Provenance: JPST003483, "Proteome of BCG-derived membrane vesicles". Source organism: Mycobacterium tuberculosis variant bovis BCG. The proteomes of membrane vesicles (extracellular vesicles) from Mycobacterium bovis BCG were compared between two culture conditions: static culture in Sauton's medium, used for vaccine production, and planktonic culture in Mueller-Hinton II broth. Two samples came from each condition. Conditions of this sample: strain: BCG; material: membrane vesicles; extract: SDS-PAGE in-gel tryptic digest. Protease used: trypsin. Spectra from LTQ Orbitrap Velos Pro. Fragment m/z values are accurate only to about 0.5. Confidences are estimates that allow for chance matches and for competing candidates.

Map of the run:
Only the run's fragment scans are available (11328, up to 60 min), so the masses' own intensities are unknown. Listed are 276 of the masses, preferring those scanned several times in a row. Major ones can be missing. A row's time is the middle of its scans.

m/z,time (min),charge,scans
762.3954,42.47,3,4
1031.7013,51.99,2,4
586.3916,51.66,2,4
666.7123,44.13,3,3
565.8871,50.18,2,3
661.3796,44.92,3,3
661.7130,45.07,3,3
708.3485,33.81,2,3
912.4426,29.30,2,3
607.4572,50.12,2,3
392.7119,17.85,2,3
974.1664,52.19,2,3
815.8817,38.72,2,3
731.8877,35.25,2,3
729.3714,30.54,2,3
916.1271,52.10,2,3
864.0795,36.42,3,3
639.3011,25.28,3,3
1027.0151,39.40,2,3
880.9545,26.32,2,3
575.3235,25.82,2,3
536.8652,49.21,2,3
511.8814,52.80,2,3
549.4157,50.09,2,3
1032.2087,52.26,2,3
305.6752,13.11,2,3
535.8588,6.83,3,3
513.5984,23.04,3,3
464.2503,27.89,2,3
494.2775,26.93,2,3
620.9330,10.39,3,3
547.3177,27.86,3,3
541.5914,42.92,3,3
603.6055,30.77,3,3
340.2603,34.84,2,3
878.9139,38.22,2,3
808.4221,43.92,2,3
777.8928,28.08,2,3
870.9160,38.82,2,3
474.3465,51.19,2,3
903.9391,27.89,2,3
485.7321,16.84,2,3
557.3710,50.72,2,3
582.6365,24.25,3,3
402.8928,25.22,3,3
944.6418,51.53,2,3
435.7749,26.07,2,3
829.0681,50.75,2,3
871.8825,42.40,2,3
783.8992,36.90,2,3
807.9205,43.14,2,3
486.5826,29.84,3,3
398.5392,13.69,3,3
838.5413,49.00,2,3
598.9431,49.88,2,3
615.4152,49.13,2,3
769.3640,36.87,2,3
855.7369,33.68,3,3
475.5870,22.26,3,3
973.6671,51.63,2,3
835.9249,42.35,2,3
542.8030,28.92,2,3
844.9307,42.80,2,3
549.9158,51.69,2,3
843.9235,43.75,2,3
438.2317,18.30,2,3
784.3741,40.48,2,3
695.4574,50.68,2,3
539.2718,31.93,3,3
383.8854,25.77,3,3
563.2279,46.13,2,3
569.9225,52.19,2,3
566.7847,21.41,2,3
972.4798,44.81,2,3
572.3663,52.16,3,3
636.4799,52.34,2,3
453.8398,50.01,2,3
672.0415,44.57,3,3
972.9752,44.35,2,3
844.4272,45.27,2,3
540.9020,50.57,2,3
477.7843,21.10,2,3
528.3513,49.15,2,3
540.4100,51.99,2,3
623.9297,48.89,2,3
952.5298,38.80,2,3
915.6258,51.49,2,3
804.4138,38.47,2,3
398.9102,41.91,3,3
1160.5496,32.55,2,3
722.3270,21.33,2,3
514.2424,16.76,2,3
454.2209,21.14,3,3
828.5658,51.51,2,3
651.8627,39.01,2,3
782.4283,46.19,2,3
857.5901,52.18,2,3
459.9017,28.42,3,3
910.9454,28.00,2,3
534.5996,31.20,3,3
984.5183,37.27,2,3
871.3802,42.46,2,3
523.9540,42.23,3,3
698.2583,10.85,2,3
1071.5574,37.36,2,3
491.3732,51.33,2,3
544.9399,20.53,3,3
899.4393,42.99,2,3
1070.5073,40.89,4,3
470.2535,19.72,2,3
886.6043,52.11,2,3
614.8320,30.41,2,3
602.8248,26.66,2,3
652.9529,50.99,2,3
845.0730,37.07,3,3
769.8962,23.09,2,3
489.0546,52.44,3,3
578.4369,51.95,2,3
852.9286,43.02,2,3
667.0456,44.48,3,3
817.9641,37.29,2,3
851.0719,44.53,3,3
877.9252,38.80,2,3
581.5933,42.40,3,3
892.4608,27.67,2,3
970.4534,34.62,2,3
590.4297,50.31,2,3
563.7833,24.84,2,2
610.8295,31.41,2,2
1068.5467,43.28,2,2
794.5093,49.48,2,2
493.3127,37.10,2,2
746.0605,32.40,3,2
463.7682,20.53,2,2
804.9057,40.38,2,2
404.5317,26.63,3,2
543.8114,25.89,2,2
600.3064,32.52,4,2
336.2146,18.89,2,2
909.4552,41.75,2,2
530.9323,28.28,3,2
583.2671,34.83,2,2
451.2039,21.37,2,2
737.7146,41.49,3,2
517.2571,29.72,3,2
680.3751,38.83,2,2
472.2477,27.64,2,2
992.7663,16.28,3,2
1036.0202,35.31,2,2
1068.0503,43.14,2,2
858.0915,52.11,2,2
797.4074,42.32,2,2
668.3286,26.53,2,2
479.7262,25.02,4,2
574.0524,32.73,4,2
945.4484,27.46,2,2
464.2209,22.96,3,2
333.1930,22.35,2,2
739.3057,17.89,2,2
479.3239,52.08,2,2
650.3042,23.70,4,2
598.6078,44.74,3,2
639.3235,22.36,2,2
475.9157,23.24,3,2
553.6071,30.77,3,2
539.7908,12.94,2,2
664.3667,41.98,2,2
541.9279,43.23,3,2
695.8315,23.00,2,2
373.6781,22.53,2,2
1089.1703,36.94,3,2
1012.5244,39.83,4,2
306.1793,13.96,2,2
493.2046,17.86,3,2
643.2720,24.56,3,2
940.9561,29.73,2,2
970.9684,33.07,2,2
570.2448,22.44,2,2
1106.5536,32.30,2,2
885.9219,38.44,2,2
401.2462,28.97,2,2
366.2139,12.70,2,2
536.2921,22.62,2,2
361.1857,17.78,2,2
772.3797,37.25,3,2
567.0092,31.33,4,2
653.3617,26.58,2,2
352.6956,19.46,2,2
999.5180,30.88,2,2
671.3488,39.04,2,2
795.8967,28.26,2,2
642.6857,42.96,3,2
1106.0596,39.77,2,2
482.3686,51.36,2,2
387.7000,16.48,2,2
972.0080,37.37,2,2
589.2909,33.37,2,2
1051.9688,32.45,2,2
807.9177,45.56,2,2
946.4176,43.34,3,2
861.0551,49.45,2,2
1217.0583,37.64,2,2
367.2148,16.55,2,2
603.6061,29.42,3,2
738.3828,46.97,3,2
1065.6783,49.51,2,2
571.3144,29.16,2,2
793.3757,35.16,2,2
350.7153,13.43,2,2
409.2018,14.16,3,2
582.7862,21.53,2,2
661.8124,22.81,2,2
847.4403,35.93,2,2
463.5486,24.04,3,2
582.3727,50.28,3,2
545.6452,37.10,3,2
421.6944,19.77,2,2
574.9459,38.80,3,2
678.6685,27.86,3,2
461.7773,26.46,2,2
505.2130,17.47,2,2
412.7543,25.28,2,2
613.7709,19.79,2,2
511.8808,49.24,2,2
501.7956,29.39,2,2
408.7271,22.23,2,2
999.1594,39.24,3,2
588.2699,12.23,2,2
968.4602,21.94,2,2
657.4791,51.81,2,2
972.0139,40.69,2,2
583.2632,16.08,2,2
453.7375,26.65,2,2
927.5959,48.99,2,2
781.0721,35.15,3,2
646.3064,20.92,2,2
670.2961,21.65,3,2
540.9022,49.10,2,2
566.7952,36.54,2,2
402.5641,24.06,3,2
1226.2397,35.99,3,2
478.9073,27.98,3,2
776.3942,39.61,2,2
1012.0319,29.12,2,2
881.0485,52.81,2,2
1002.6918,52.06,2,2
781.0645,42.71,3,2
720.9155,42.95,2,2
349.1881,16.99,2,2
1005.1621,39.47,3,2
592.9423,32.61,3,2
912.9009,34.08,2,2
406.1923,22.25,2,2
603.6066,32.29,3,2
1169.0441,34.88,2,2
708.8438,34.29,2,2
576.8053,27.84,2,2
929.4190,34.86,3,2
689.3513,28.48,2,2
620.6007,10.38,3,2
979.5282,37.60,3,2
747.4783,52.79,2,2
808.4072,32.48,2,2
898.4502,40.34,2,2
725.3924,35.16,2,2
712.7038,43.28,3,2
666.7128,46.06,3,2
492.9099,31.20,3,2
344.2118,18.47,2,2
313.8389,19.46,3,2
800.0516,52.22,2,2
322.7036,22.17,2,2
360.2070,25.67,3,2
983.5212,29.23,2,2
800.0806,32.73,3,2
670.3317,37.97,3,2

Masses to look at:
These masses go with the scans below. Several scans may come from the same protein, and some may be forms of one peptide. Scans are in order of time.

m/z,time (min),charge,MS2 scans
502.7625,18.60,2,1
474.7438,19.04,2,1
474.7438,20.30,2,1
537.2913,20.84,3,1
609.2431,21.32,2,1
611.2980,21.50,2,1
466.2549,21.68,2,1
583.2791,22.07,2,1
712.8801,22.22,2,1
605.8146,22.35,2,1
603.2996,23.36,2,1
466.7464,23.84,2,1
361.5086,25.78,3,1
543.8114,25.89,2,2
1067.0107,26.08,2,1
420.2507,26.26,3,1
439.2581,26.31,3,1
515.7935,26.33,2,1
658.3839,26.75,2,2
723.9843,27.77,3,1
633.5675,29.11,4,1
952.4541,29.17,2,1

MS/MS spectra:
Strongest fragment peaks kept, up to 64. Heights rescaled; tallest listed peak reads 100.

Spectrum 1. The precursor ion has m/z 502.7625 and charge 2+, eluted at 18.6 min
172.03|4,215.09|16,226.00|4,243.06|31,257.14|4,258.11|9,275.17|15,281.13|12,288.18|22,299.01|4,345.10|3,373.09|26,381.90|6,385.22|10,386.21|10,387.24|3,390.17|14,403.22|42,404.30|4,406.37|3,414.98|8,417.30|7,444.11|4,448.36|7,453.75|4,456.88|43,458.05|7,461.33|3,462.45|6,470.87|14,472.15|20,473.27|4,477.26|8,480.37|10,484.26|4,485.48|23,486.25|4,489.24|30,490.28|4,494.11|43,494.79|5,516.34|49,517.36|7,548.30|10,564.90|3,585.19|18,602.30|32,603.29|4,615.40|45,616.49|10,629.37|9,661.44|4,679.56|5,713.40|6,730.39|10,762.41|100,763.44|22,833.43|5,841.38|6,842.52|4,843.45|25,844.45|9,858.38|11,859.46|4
ID: [+57.0215]-NAM[+15.9949]VLQQK
How sure: moderate
Next best: nothing close
Protein: PspA protein (pspA, P9WHP5), if the peptide is right
Labelled peaks:
275.17 y2
403.22 y3
516.34 y4
615.40 y5
762.41 y6
833.43 y7
417.30 y7(2+)
172.03 b1
243.06 b2
390.17 b3
489.24 b4
602.30 b5
730.39 b6
858.38 b7
257.14 y2-H2O
258.11 y2-NH3
385.22 y3-H2O
386.21 y3-NH3
226.00 b2-NH3
373.09 b3-NH3
472.15 b4-NH3
585.19 b5-NH3
713.40 b6-NH3
841.38 b7-NH3
215.09 a2
494.11 p-H2O(2+)
387.24 y3-NH3 M+1
404.30 y3 M+1
473.27 b4-NH3 M+1
490.28 b4 M+1
517.36 y4 M+1
603.29 b5 M+1
616.49 y5 M+1
763.44 y6 M+1
859.46 b7 M+1

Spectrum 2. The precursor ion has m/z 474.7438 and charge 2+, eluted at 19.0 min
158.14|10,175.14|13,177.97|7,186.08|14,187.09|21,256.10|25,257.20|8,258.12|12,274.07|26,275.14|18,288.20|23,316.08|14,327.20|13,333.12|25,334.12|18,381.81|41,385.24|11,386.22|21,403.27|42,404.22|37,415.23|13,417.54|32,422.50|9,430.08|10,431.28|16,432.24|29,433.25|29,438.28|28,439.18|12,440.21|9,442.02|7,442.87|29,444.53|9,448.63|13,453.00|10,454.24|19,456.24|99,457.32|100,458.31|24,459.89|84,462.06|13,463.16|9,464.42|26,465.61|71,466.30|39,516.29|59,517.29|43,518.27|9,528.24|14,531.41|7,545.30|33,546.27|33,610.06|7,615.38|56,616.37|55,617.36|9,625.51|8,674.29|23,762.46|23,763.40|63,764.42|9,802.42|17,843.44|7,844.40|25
ID: N[+0.9840]AM[+15.9949]VLQQK
How sure: high
Next best: NAM[+15.9949]VLQ[+0.9840]QK [very low]
Protein: PspA protein (pspA, P9WHP5)
Labelled peaks, assuming the first:
275.14 y2
403.27 y3
516.29 y4
615.38 y5
762.46 y6
381.81 y6(2+)
417.54 y7(2+)
187.09 b2
334.12 b3
433.25 b4
674.29 b6
802.42 b7
258.12 y2-NH3
385.24 y3-H2O
386.22 y3-NH3
316.08 b3-H2O
415.23 b4-H2O
528.24 b5-H2O
465.61 p-H2O(2+)

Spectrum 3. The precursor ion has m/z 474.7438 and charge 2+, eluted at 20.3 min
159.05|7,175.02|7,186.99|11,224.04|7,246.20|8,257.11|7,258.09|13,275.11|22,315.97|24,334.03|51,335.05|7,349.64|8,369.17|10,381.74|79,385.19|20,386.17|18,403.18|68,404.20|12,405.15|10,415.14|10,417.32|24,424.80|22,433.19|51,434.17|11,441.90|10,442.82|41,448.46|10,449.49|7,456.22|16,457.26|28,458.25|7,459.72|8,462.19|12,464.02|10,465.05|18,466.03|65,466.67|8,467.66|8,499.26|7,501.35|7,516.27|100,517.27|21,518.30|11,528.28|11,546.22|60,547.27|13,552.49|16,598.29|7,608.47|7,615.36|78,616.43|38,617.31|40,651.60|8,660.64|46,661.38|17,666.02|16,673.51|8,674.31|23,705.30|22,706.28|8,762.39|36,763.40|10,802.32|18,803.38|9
The same precursor as scan 2. The peaks in common include that scan's b7, y2, y3, y4, y5, y6, y6(2+) and y7(2+).
ID: N[+0.9840]AM[+15.9949]VLQQK
How sure: very high
Next best: nothing close
Protein: PspA protein (pspA, P9WHP5)
Labelled peaks:
275.11 y2
403.18 y3
516.27 y4
615.36 y5
762.39 y6
381.74 y6(2+)
417.32 y7(2+)
186.99 b2
334.03 b3
433.19 b4
546.22 b5
674.31 b6
802.32 b7
257.11 y2-H2O
258.09 y2-NH3
385.19 y3-H2O
499.26 y4-NH3
598.29 y5-NH3
315.97 b3-H2O
415.14 b4-H2O
528.28 b5-H2O
159.05 a2
466.03 p-H2O(2+)
404.20 y3 M+1
434.17 b4 M+1
517.27 y4 M+1
547.27 b5 M+1
616.43 y5 M+1
763.40 y6 M+1
803.38 b7 M+1

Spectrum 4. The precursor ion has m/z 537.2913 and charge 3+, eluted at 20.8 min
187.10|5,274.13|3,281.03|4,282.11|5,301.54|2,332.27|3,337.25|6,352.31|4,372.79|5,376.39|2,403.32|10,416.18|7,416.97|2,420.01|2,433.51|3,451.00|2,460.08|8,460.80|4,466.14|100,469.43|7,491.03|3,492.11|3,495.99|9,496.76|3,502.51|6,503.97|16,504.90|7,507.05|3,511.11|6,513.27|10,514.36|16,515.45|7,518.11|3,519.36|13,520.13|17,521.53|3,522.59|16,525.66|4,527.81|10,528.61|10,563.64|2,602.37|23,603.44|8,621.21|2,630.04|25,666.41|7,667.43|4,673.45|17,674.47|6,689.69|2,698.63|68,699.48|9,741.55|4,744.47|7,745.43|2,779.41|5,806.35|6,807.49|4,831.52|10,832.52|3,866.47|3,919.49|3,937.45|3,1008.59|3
ID: TLHDQALSAAAQAK[+57.0215]K
How sure: moderate
Next best: TLHDQALSAAAQAKK[+57.0215] [very low]
Protein: PspA protein (pspA, P9WHP5), if the peptide is right
Labelled peaks, assuming the first:
332.27 y2
403.32 y3
602.37 y5
673.45 y6
337.25 y6(2+)
744.47 y7
372.79 y7(2+)
831.52 y8
630.04 y12(2+)
698.63 y13(2+)
466.14 y13(3+)
503.97 y14(3+)
352.31 b3
666.41 b6
779.41 b7
866.47 b8
937.45 b9
469.43 b9(2+)
1008.59 b10
513.27 y4-H2O
514.36 y4-NH3
919.49 b9-H2O
495.99 b10-H2O(2+)
515.45 y4-NH3 M+1
603.44 y5 M+1
667.43 b6 M+1
674.47 y6 M+1
745.43 y7 M+1
832.52 y8 M+1

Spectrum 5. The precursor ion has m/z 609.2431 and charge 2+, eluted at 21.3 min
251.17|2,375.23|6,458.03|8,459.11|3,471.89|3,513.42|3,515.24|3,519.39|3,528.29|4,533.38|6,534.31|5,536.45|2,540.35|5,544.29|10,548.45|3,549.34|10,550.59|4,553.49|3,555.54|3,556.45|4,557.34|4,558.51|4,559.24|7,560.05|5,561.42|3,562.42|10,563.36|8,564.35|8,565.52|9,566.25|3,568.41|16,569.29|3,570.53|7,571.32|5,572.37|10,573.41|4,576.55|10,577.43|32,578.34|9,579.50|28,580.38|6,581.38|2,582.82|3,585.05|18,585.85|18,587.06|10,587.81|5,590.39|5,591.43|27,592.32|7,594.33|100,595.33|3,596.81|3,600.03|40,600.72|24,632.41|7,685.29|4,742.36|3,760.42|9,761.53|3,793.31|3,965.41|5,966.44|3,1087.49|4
ID: M[+15.9949]QEQVSASLR, carrying an iron(III) ion in place of three protons (+52.911 Da) at an undetermined site
How sure: high
Next best: nothing close
Protein: PspA protein (pspA, P9WHP5)
Labelled peaks:
375.23 y3
533.38 y5
632.41 y6
760.42 y7
458.03 b3
585.85 b4
685.29 b5
515.24 y5-H2O
742.36 y7-H2O
600.03 p-H2O(2+)
459.11 b3 M+1
761.53 y7 M+1

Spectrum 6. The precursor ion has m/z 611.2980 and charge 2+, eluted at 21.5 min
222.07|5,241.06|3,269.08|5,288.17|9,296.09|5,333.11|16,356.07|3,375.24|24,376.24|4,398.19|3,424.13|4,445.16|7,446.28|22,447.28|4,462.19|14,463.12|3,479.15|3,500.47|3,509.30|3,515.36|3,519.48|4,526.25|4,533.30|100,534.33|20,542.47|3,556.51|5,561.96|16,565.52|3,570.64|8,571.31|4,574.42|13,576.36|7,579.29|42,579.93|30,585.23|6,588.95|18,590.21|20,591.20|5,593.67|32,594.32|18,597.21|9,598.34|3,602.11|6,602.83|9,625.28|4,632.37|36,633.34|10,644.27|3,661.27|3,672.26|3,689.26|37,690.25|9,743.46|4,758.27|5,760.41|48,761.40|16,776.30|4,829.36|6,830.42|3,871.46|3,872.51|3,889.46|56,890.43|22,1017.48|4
Relative to scan 5, the neutral mass is about 4.11 Da heavier. Shared peaks include that scan's y3, y5, y6 and y7. Moved by the same mass: scan 5's b3 to 462.19, b4 to 590.21, b5 to 689.26.
ID: [+57.0215]-M[+15.9949]QEQVSASLR
How sure: high
Next best: nothing close
Protein: PspA protein (pspA, P9WHP5)
Labelled peaks:
288.17 y2
375.24 y3
446.28 y4
533.30 y5
632.37 y6
760.41 y7
889.46 y8
1017.48 y9
509.30 y9(2+)
333.11 b2
462.19 b3
590.21 b4
689.26 b5
776.30 b6
515.36 y5-H2O
743.46 y7-NH3
871.46 y8-H2O
872.51 y8-NH3
445.16 b3-NH3
672.26 b5-NH3
758.27 b6-H2O
829.36 b7-H2O
661.27 a5
376.24 y3 M+1
447.28 y4 M+1
463.12 b3 M+1
534.33 y5 M+1
591.20 b4 M+1
633.34 y6 M+1
690.25 b5 M+1
761.40 y7 M+1
890.43 y8 M+1

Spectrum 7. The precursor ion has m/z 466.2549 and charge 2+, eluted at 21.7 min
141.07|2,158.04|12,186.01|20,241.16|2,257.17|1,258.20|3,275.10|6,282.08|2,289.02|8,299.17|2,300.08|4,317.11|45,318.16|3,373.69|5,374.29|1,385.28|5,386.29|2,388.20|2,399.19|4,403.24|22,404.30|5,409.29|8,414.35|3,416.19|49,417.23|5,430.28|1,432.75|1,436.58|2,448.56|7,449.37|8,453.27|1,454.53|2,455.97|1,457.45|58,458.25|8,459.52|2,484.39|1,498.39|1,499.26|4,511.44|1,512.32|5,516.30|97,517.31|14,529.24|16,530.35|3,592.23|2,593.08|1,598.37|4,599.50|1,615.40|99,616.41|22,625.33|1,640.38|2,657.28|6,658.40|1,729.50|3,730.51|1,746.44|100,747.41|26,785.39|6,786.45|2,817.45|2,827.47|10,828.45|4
Relative to scan 2, the neutral mass is about 16.98 Da lighter. The peaks in common include that scan's y2, y3, y4 and y5. Moved by the same mass, divided by the ion's charge: scan 2's b3 to 317.11, b4 to 416.19, b6 to 657.28, b7 to 785.39, y6(2+) to 373.69.
ID: NAMVLQQK
How sure: very high
Next best: nothing close
Protein: PspA protein (pspA, P9WHP5)
Labelled peaks:
275.10 y2
403.24 y3
516.30 y4
615.40 y5
746.44 y6
373.69 y6(2+)
409.29 y7(2+)
186.01 b2
317.11 b3
416.19 b4
529.24 b5
657.28 b6
785.39 b7
258.20 y2-NH3
385.28 y3-H2O
499.26 y4-NH3
598.37 y5-NH3
299.17 b3-H2O
300.08 b3-NH3
399.19 b4-NH3
512.32 b5-NH3
158.04 a2
289.02 a3
388.20 a4
457.45 p-H2O(2+)
404.30 y3 M+1
417.23 b4 M+1
517.31 y4 M+1
530.35 b5 M+1
599.50 y5-NH3 M+1
616.41 y5 M+1
658.40 b6 M+1
747.41 y6 M+1
786.45 b7 M+1

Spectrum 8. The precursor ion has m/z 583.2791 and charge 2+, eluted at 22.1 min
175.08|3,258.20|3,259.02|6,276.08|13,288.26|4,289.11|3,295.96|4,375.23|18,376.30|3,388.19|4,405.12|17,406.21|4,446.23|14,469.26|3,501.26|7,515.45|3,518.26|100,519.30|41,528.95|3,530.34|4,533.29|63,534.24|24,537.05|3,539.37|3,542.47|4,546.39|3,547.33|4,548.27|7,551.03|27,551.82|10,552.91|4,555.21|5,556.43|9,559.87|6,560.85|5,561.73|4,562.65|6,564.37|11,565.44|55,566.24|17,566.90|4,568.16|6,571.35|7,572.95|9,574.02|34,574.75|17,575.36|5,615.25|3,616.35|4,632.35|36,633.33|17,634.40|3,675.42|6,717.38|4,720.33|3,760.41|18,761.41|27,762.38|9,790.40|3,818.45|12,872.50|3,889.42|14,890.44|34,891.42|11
Against scan 6, this peptide measures about 56.04 Da lighter. Shared peaks include that scan's y2, y3, y4, y5 and y6. Moved by the same mass: scan 6's b6 to 720.33.
ID: M[+15.9949]QEQ[+0.9840]VSASLR
How sure: high
Next best: nothing close
Protein: PspA protein (pspA, P9WHP5)
Labelled peaks:
175.08 y1
288.26 y2
375.23 y3
446.23 y4
533.29 y5
632.35 y6
761.41 y7
890.44 y8
276.08 b2
405.12 b3
720.33 b6
872.50 y8-H2O
259.02 b2-NH3
388.19 b3-NH3
574.02 p-H2O(2+)
376.30 y3 M+1
406.21 b3 M+1
762.38 y7 M+1
891.42 y8 M+1

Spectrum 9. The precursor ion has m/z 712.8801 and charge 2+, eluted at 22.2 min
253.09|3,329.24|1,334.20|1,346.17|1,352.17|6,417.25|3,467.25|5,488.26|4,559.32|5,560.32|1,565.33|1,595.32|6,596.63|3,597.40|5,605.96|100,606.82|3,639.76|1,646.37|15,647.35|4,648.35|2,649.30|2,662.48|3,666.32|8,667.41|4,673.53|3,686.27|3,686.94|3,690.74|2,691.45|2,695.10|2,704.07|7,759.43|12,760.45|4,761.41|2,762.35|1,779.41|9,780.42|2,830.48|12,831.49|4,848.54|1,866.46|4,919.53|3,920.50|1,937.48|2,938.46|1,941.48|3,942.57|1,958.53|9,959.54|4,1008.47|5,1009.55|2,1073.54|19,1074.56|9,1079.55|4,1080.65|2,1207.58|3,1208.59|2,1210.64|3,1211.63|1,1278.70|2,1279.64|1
ID: TLHDQALSAAAQAK
How sure: very high
Next best: nothing close
Protein: PspA protein (pspA, P9WHP5)
Labelled peaks:
346.17 y3
417.25 y4
488.26 y5
559.32 y6
646.37 y7
759.43 y8
830.48 y9
958.53 y10
1073.54 y11
1210.64 y12
605.96 y12(2+)
662.48 y13(2+)
352.17 b3
467.25 b4
595.32 b5
666.32 b6
779.41 b7
866.46 b8
937.48 b9
1008.47 b10
1079.55 b11
1207.58 b12
1278.70 b13
941.48 y10-NH3
334.20 b3-H2O
649.30 b6-NH3
919.53 b9-H2O
704.07 p-H2O(2+)
560.32 y6 M+1
647.35 y7 M+1
667.41 b6 M+1
760.45 y8 M+1
780.42 b7 M+1
831.49 y9 M+1
938.46 b9 M+1
942.57 y10-NH3 M+1
959.54 y10 M+1
1009.55 b10 M+1
1074.56 y11 M+1
1080.65 b11 M+1
1208.59 b12 M+1
1211.63 y12 M+1
1279.64 b13 M+1

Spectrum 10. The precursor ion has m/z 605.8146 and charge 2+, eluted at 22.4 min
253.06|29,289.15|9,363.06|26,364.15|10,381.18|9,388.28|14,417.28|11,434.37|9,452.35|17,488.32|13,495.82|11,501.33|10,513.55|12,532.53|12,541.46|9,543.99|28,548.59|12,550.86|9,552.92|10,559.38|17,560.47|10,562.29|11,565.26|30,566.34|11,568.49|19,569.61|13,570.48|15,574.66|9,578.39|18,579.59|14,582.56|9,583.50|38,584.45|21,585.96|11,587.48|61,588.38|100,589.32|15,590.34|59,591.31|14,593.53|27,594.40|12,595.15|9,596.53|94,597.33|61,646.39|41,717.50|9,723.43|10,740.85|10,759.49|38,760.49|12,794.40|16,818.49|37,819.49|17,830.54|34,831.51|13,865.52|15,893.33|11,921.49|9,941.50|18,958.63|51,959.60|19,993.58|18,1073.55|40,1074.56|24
Against scan 9, the neutral mass is about 214.13 Da lighter. Shared peaks include scan 9's y4, y5, y6, y7, y8, y9, y10 and y11. Moved by the same mass: that scan's b4 to 253.06 (b2 here), b5 to 381.18 (b3 here), b6 to 452.35 (b4 here), b7 to 565.26 (b5 here), b9 to 723.43 (b7 here).
ID: HDQALSAAAQAK
How sure: very high
Next best: nothing close
Protein: PspA protein (pspA, P9WHP5)
Labelled peaks:
417.28 y4
488.32 y5
559.38 y6
646.39 y7
759.49 y8
830.54 y9
958.63 y10
1073.55 y11
253.06 b2
381.18 b3
452.35 b4
565.26 b5
723.43 b7
794.40 b8
865.52 b9
993.58 b10
363.06 b3-H2O
434.37 b4-H2O
596.53 p-H2O(2+)
566.34 b5 M+1
760.49 y8 M+1
831.51 y9 M+1
959.60 y10 M+1
1074.56 y11 M+1

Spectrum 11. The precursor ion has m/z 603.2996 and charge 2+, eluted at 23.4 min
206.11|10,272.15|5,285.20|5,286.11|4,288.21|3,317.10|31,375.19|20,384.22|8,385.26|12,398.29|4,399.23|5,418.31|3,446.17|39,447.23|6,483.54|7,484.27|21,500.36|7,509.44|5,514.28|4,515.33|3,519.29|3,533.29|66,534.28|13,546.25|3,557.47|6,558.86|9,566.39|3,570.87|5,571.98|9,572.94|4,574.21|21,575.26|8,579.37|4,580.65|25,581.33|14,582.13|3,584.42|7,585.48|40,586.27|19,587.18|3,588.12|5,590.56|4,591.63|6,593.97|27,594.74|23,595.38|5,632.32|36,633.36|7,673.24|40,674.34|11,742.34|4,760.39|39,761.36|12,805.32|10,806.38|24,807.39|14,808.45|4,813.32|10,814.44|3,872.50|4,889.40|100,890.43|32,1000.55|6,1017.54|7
Relative to scan 6, this peptide measures about 16.00 Da lighter. Recurring here: that scan's y2, y3, y5, y6, y7, y8 and y9. Moved by the same mass: that scan's b2 to 317.10, b4 to 574.21, b5 to 673.24.
ID: [+57.0215]-MQEQVSASLR
How sure: high
Next best: nothing close
Protein: PspA protein (pspA, P9WHP5)
Labelled peaks:
288.21 y2
375.19 y3
533.29 y5
632.32 y6
760.39 y7
889.40 y8
1017.54 y9
317.10 b2
574.21 b4
673.24 b5
872.50 y8-NH3
1000.55 y9-NH3
813.32 b7-H2O
546.25 a4
446.17 b3 or y4
534.28 y5 M+1
575.26 b4 M+1
633.36 y6 M+1
674.34 b5 M+1
761.36 y7 M+1
890.43 y8 M+1

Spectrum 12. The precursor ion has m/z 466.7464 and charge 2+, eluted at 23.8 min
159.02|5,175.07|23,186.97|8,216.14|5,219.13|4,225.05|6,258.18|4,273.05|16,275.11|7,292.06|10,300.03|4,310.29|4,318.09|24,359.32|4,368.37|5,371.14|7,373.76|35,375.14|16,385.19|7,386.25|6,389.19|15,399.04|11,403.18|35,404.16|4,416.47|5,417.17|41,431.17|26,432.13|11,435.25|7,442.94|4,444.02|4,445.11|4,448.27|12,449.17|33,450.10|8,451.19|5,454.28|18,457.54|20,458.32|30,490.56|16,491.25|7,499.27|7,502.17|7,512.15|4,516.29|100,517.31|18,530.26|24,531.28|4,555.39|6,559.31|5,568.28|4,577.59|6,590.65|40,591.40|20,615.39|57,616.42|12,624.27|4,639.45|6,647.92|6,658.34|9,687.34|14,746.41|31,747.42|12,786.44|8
Against scan 7, this peptide measures about 0.98 Da heavier. The peaks in common include that scan's y2, y3, y4, y5, y6 and y6(2+).
ID: N[+0.9840]AMVLQQK
How sure: very high
Next best: nothing close
Protein: PspA protein (pspA, P9WHP5)
Labelled peaks:
275.11 y2
403.18 y3
516.29 y4
615.39 y5
746.41 y6
373.76 y6(2+)
186.97 b2
318.09 b3
417.17 b4
530.26 b5
658.34 b6
786.44 b7
258.18 y2-NH3
385.19 y3-H2O
499.27 y4-NH3
300.03 b3-H2O
512.15 b5-H2O
159.02 a2
389.19 a4
457.54 p-H2O(2+)
404.16 y3 M+1
517.31 y4 M+1
531.28 b5 M+1
616.42 y5 M+1
747.42 y6 M+1

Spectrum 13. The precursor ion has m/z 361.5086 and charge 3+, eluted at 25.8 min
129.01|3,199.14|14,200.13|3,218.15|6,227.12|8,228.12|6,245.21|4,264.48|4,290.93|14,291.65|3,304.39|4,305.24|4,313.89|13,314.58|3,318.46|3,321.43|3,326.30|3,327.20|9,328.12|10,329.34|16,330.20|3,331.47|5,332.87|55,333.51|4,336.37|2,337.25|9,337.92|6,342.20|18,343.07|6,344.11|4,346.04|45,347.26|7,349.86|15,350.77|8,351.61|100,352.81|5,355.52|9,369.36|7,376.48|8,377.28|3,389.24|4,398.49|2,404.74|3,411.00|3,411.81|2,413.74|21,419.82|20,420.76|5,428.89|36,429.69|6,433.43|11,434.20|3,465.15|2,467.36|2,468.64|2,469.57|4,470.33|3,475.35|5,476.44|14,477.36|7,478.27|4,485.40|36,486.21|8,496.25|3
ID: LLSQLEQAK and an iron(III) ion in place of three protons (+52.911 Da), position not fixed by the fragments
How sure: high
Next best: nothing close
Protein: PspA protein (pspA, P9WHP5)
Labelled peaks:
346.04 y3
428.89 y7(2+)
485.40 y8(2+)
227.12 b2
313.89 b3
433.43 b7(2+)
328.12 y3-H2O
199.14 a2
355.52 p-H2O(3+)

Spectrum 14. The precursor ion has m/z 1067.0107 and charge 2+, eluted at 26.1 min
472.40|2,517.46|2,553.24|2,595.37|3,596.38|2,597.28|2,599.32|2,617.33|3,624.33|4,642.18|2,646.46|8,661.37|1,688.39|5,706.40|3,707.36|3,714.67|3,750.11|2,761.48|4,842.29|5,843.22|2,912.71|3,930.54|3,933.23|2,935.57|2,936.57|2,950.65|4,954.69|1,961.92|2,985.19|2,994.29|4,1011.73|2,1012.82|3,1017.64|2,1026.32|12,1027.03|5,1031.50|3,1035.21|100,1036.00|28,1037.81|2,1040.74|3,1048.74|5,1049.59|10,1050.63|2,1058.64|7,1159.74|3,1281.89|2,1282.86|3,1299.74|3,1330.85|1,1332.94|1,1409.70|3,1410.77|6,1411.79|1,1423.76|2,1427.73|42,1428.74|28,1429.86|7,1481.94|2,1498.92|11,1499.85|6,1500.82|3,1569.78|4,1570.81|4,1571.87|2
ID: SM[+15.9949]SELAAPGNTPSLDEVRDK
How sure: very high
Next best: nothing close
Protein: PspA protein (pspA, P9WHP5)
Labelled peaks:
646.46 y5
761.48 y6
1159.74 y10
1427.73 y13
714.67 y13(2+)
1498.92 y14
750.11 y14(2+)
1569.78 y15
706.40 b7
1040.74 y9-H2O
1409.70 y13-H2O
1410.77 y13-NH3
617.33 b6-H2O
688.39 b7-H2O
1411.79 y13-NH3 M+1
1428.74 y13 M+1
1499.85 y14 M+1
1570.81 y15 M+1

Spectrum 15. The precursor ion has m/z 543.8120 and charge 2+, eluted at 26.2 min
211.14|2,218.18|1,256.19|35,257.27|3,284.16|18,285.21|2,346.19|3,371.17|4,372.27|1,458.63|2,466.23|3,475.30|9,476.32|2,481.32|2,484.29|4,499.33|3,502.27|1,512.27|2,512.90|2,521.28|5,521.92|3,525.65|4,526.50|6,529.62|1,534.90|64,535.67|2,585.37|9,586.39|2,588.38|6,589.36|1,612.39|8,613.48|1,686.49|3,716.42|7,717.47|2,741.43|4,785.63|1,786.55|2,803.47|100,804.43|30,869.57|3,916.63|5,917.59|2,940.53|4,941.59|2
ID: [+57.0215]-LLSQLEQAK
How sure: high
Next best: nothing close
Protein: PspA protein (pspA, P9WHP5)
Labelled peaks:
218.18 y2
346.19 y3
475.30 y4
588.38 y5
716.42 y6
803.47 y7
916.63 y8
284.16 b2
371.17 b3
499.33 b4
612.39 b5
741.43 b6
869.57 b7
940.53 b8
481.32 b4-H2O
256.19 a2
534.90 p-H2O(2+)
372.27 b3 M+1
476.32 y4 M+1
589.36 y5 M+1
613.48 b5 M+1
717.47 y6 M+1
804.43 y7 M+1
917.59 y8 M+1
941.59 b8 M+1

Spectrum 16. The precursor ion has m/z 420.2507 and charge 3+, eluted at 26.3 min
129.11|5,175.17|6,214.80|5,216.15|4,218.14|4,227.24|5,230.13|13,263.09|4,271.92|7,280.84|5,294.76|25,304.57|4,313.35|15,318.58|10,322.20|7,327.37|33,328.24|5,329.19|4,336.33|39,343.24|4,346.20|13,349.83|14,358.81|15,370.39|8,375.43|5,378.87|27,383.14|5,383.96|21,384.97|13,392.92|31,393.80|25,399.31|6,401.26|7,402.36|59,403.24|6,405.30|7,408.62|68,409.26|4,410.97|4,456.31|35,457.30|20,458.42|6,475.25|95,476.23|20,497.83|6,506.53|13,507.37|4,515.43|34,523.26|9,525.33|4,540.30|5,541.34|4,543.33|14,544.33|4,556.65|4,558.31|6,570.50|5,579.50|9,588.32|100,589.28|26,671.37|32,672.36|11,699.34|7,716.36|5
Against scan 15, the neutral mass is about 172.12 Da heavier. The peaks in common include scan 15's y2, y3, y4, y5 and y6. Moved by the same mass: that scan's b2 to 456.31 (b4 here), b3 to 543.33 (b5 here), b4 to 671.37 (b6 here).
ID: TKLLSQLEQAK
How sure: very high
Next best: nothing close
Protein: PspA protein (pspA, P9WHP5)
Labelled peaks:
218.14 y2
346.20 y3
475.25 y4
588.32 y5
294.76 y5(2+)
716.36 y6
358.81 y6(2+)
402.36 y7(2+)
515.43 y9(2+)
579.50 y10(2+)
230.13 b2
343.24 b3
456.31 b4
543.33 b5
671.37 b6
336.33 b6(2+)
392.92 b7(2+)
129.11 y1-H2O
349.83 y6-H2O(2+)
525.33 b5-H2O
327.37 b6-H2O(2+)
383.96 b7-H2O(2+)
476.23 y4 M+1
544.33 b5 M+1
589.28 y5 M+1
672.36 b6 M+1

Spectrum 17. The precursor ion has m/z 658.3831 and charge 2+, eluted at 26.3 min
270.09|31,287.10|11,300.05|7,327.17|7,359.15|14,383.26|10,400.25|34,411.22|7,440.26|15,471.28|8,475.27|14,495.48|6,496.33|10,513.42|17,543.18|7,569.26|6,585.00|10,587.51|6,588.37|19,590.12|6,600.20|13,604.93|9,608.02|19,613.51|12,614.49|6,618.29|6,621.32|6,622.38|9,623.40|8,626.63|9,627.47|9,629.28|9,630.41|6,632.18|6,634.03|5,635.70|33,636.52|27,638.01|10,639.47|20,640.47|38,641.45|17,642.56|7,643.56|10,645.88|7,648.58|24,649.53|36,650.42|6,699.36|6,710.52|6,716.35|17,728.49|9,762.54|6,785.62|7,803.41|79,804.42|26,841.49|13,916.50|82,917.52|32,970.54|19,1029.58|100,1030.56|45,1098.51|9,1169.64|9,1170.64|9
Relative to scan 16, the neutral mass is about 57.02 Da heavier. Shared peaks include that scan's y4, y5, y6 and y6(2+). Shifted by that mass, divided by the ion's charge: scan 16's b2 to 287.10, b3 to 400.25, b4 to 513.42, b6 to 728.49, y10(2+) to 608.02.
ID: TK[+57.0215]LLSQLEQAK
How sure: low
Next best: [+57.0215]-TKLLSQLEQAK [very low]
Protein: PspA protein (pspA, P9WHP5), if the peptide is right
Labelled peaks, assuming the first:
475.27 y4
588.37 y5
716.35 y6
359.15 y6(2+)
803.41 y7
916.50 y8
1029.58 y9
608.02 y10(2+)
287.10 b2
400.25 b3
513.42 b4
728.49 b6
841.49 b7
970.54 b8
1098.51 b9
1169.64 b10
699.36 y6-NH3
270.09 b2-NH3
383.26 b3-NH3
496.33 b4-NH3
710.52 b6-H2O
649.53 p-H2O(2+)
804.42 y7 M+1
917.52 y8 M+1
1030.56 y9 M+1

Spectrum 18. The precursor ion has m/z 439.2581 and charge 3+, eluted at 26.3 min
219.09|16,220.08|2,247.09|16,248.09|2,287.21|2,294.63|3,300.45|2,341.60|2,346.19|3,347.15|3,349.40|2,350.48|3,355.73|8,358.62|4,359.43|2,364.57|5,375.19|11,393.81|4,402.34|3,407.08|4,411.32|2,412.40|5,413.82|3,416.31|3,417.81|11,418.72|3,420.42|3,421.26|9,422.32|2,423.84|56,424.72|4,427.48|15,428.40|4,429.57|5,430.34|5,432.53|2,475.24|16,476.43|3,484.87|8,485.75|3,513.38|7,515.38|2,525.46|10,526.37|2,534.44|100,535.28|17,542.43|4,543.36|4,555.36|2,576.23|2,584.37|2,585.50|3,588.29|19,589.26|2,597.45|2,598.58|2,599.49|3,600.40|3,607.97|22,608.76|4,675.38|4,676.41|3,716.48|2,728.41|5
ID: TK[+57.0215]LLSQLEQAK
How sure: low
Next best: [+57.0215]-TKLLSQLEQAK [low]
Protein: PspA protein (pspA, P9WHP5)
Labelled peaks, assuming the first:
346.19 y3
475.24 y4
588.29 y5
716.48 y6
607.97 y10(2+)
287.21 b2
513.38 b4
600.40 b5
728.41 b6
421.26 b7(2+)
355.73 b6-H2O(2+)
476.43 y4 M+1
589.26 y5 M+1

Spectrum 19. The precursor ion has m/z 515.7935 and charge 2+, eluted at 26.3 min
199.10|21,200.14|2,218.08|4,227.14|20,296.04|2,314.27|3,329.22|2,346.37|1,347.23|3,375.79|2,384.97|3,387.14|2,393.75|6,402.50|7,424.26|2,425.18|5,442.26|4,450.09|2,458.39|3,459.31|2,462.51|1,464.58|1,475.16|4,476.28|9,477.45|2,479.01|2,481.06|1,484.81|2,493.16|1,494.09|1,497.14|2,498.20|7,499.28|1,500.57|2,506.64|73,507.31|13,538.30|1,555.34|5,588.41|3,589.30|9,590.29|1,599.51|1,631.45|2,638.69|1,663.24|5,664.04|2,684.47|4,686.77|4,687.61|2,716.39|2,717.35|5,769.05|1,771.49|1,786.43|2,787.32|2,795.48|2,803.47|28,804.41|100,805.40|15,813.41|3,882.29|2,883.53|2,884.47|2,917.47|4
ID: LLSQLEQ[+0.9840]AK
How sure: very high
Next best: nothing close
Protein: PspA protein (pspA, P9WHP5)
Labelled peaks:
218.08 y2
347.23 y3
476.28 y4
589.30 y5
717.35 y6
804.41 y7
917.47 y8
227.14 b2
314.27 b3
442.26 b4
555.34 b5
684.47 b6
813.41 b7
786.43 y7-H2O
425.18 b4-NH3
199.10 a2
506.64 p-H2O(2+)
477.45 y4 M+1
590.29 y5 M+1
805.40 y7 M+1

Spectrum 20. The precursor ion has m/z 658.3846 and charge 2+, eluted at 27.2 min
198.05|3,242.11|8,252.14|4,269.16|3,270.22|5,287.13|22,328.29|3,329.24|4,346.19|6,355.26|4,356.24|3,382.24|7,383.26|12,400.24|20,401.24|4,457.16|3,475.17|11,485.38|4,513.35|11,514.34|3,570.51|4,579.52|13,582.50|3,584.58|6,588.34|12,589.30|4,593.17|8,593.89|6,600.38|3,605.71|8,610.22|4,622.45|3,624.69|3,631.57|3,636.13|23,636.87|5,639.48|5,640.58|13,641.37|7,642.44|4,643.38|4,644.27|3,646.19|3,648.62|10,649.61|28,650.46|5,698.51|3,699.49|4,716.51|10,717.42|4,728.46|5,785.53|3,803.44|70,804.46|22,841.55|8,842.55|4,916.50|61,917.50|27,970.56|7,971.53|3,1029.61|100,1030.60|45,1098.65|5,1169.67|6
Against scan 16, this peptide measures about 57.02 Da heavier. Shared peaks include scan 16's y3, y4, y5, y6 and y10(2+). Shifted by that mass: that scan's b2 to 287.13, b3 to 400.24, b4 to 513.35, b5 to 600.38, b6 to 728.46.
ID: [+57.0215]-TKLLSQLEQAK
How sure: moderate
Next best: nothing close
Protein: PspA protein (pspA, P9WHP5), if the peptide is right
Labelled peaks:
346.19 y3
475.17 y4
588.34 y5
716.51 y6
803.44 y7
916.50 y8
1029.61 y9
579.52 y10(2+)
287.13 b2
400.24 b3
513.35 b4
600.38 b5
728.46 b6
841.55 b7
970.56 b8
1098.65 b9
1169.67 b10
328.29 y3-H2O
329.24 y3-NH3
457.16 y4-H2O
269.16 b2-H2O
270.22 b2-NH3
382.24 b3-H2O
383.26 b3-NH3
485.38 a4
649.61 p-H2O(2+)
401.24 b3 M+1
514.34 b4 M+1
589.30 y5 M+1
717.42 y6 M+1
804.46 y7 M+1
842.55 b7 M+1
917.50 y8 M+1
971.53 b8 M+1
1030.60 y9 M+1

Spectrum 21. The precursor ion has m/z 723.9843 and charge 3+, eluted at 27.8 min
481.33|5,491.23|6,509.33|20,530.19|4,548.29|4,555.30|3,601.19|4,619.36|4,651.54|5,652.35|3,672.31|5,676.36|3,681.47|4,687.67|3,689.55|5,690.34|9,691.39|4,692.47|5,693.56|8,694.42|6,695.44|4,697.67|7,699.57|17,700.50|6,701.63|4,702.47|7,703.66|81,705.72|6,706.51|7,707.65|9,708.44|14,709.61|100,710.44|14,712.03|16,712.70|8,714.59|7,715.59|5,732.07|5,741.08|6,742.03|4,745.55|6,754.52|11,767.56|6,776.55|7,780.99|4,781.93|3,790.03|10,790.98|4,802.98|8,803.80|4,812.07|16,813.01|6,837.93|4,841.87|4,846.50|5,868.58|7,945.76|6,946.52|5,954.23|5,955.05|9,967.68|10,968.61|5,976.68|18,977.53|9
ID: SMSELAAPGNTPSLDEVRDK with an iron(III) ion in place of three protons (+52.911 Da); the site is not settled
How sure: low
Next best: nothing close
Protein: PspA protein (pspA, P9WHP5), if the peptide is right
Labelled peaks:
812.07 y15(2+)
976.68 y18(2+)
548.29 b5
619.36 b6
690.34 b7
955.05 b18(2+)
802.98 y15-H2O(2+)
691.39 b7 M+1

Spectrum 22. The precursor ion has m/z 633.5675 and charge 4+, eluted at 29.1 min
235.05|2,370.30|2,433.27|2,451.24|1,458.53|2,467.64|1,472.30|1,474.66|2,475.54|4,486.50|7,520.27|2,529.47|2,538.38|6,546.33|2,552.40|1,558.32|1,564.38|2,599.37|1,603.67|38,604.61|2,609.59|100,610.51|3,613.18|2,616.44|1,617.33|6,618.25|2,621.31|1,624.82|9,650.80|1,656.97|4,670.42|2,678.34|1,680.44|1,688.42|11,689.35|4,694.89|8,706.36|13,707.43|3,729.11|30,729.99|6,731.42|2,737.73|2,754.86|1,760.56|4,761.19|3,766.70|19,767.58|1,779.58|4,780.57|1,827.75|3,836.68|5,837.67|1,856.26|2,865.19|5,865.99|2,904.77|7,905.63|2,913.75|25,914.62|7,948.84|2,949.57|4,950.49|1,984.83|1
ID: SM[+15.9949]SELAAPGNTPSLDEVRDKIER
How sure: very high
Next best: nothing close
Protein: PspA protein (pspA, P9WHP5)
Labelled peaks:
729.11 y12(2+)
779.58 y13(2+)
836.68 y14(2+)
865.19 y15(2+)
913.75 y16(2+)
609.59 y16(3+)
766.70 y21(3+)
564.38 b5
706.36 b7
538.38 b11(2+)
617.33 b6-H2O
603.67 y16-H2O(3+) or y16-NH3(3+)
688.42 b7-H2O or y19-H2O(3+)
618.25 b6-H2O M+1
707.43 b7 M+1

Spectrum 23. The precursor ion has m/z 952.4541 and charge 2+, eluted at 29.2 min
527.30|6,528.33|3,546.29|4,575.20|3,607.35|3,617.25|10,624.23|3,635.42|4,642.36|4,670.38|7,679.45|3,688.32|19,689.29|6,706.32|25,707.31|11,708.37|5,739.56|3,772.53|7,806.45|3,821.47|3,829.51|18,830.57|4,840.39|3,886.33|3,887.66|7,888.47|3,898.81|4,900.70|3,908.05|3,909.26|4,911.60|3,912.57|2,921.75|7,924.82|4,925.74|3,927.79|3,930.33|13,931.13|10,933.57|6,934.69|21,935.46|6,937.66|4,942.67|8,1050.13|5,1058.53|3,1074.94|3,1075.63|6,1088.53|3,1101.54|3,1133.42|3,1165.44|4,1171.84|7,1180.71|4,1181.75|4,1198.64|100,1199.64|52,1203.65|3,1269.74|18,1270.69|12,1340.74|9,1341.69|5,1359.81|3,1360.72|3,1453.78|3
ID: SM[+15.9949]SELAAPGNTPSLDE[+14.0157]VR
How sure: very low
Next best: SM[+15.9949]SELAAPGNTPSLD[+14.0157]EVR [very low]
Protein: PspA protein (pspA, P9WHP5), if the peptide is right
Labelled peaks, assuming the first:
829.51 y7
1101.54 y10
1198.64 y11
1269.74 y12
1340.74 y13
1453.78 y14
706.32 b7
1075.63 b11
1180.71 y11-H2O
546.29 b5-H2O
617.25 b6-H2O
688.32 b7-H2O
1058.53 b11-NH3
607.35 a6
689.29 b7-H2O M+1
707.31 b7 M+1
830.57 y7 M+1
1199.64 y11 M+1
1270.69 y12 M+1
1341.69 y13 M+1

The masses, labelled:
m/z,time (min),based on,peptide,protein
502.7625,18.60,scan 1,[+57.0215]-NAM[+15.9949]VLQQK (uncertain),"pspA, if the peptide is right"
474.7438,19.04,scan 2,N[+0.9840]AM[+15.9949]VLQQK (site uncertain),pspA
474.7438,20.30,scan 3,N[+0.9840]AM[+15.9949]VLQQK,pspA
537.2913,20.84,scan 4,TLHDQALSAAAQAK[+57.0215]K (uncertain),"pspA, if the peptide is right"
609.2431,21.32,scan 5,M[+15.9949]QEQVSASLR + an iron(III) ion in place of three protons (+52.911 Da) (site open),pspA
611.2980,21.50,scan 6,[+57.0215]-M[+15.9949]QEQVSASLR,pspA
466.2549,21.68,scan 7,NAMVLQQK,pspA
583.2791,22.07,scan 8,M[+15.9949]QEQ[+0.9840]VSASLR,pspA
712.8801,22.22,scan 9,TLHDQALSAAAQAK,pspA
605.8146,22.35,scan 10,HDQALSAAAQAK,pspA
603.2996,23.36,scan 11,[+57.0215]-MQEQVSASLR,pspA
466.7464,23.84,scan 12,N[+0.9840]AMVLQQK,pspA
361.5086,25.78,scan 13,LLSQLEQAK with an iron(III) ion in place of three protons (+52.911 Da) (unlocalised),pspA
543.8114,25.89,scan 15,[+57.0215]-LLSQLEQAK,pspA
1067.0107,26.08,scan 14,SM[+15.9949]SELAAPGNTPSLDEVRDK,pspA
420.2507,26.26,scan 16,TKLLSQLEQAK,pspA
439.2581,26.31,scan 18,TK[+57.0215]LLSQLEQAK (site uncertain),pspA
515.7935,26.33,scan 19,LLSQLEQ[+0.9840]AK,pspA
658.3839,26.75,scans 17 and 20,[+57.0215]-TKLLSQLEQAK (uncertain),"pspA, if the peptide is right"
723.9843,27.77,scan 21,"SMSELAAPGNTPSLDEVRDK plus an iron(III) ion in place of three protons (+52.911 Da), site not determined (only a guess)","pspA, if the peptide is right"
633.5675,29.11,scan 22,SM[+15.9949]SELAAPGNTPSLDEVRDKIER,pspA
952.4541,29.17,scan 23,SM[+15.9949]SELAAPGNTPSLDE[+14.0157]VR (only a guess),"pspA, if the peptide is right"

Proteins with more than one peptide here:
- Scans 2, 3, 5, 6, 7, 8, 9, 10, 11, 12, 13, 14, 15, 16, 18, 19 and 22: 8 peptides of PspA protein (pspA, P9WHP5). These scans cover residues 121-134, 140-147 and 152-195 of its 270 residues. Scans 1, 4, 17, 20, 21 and 23 may belong here too.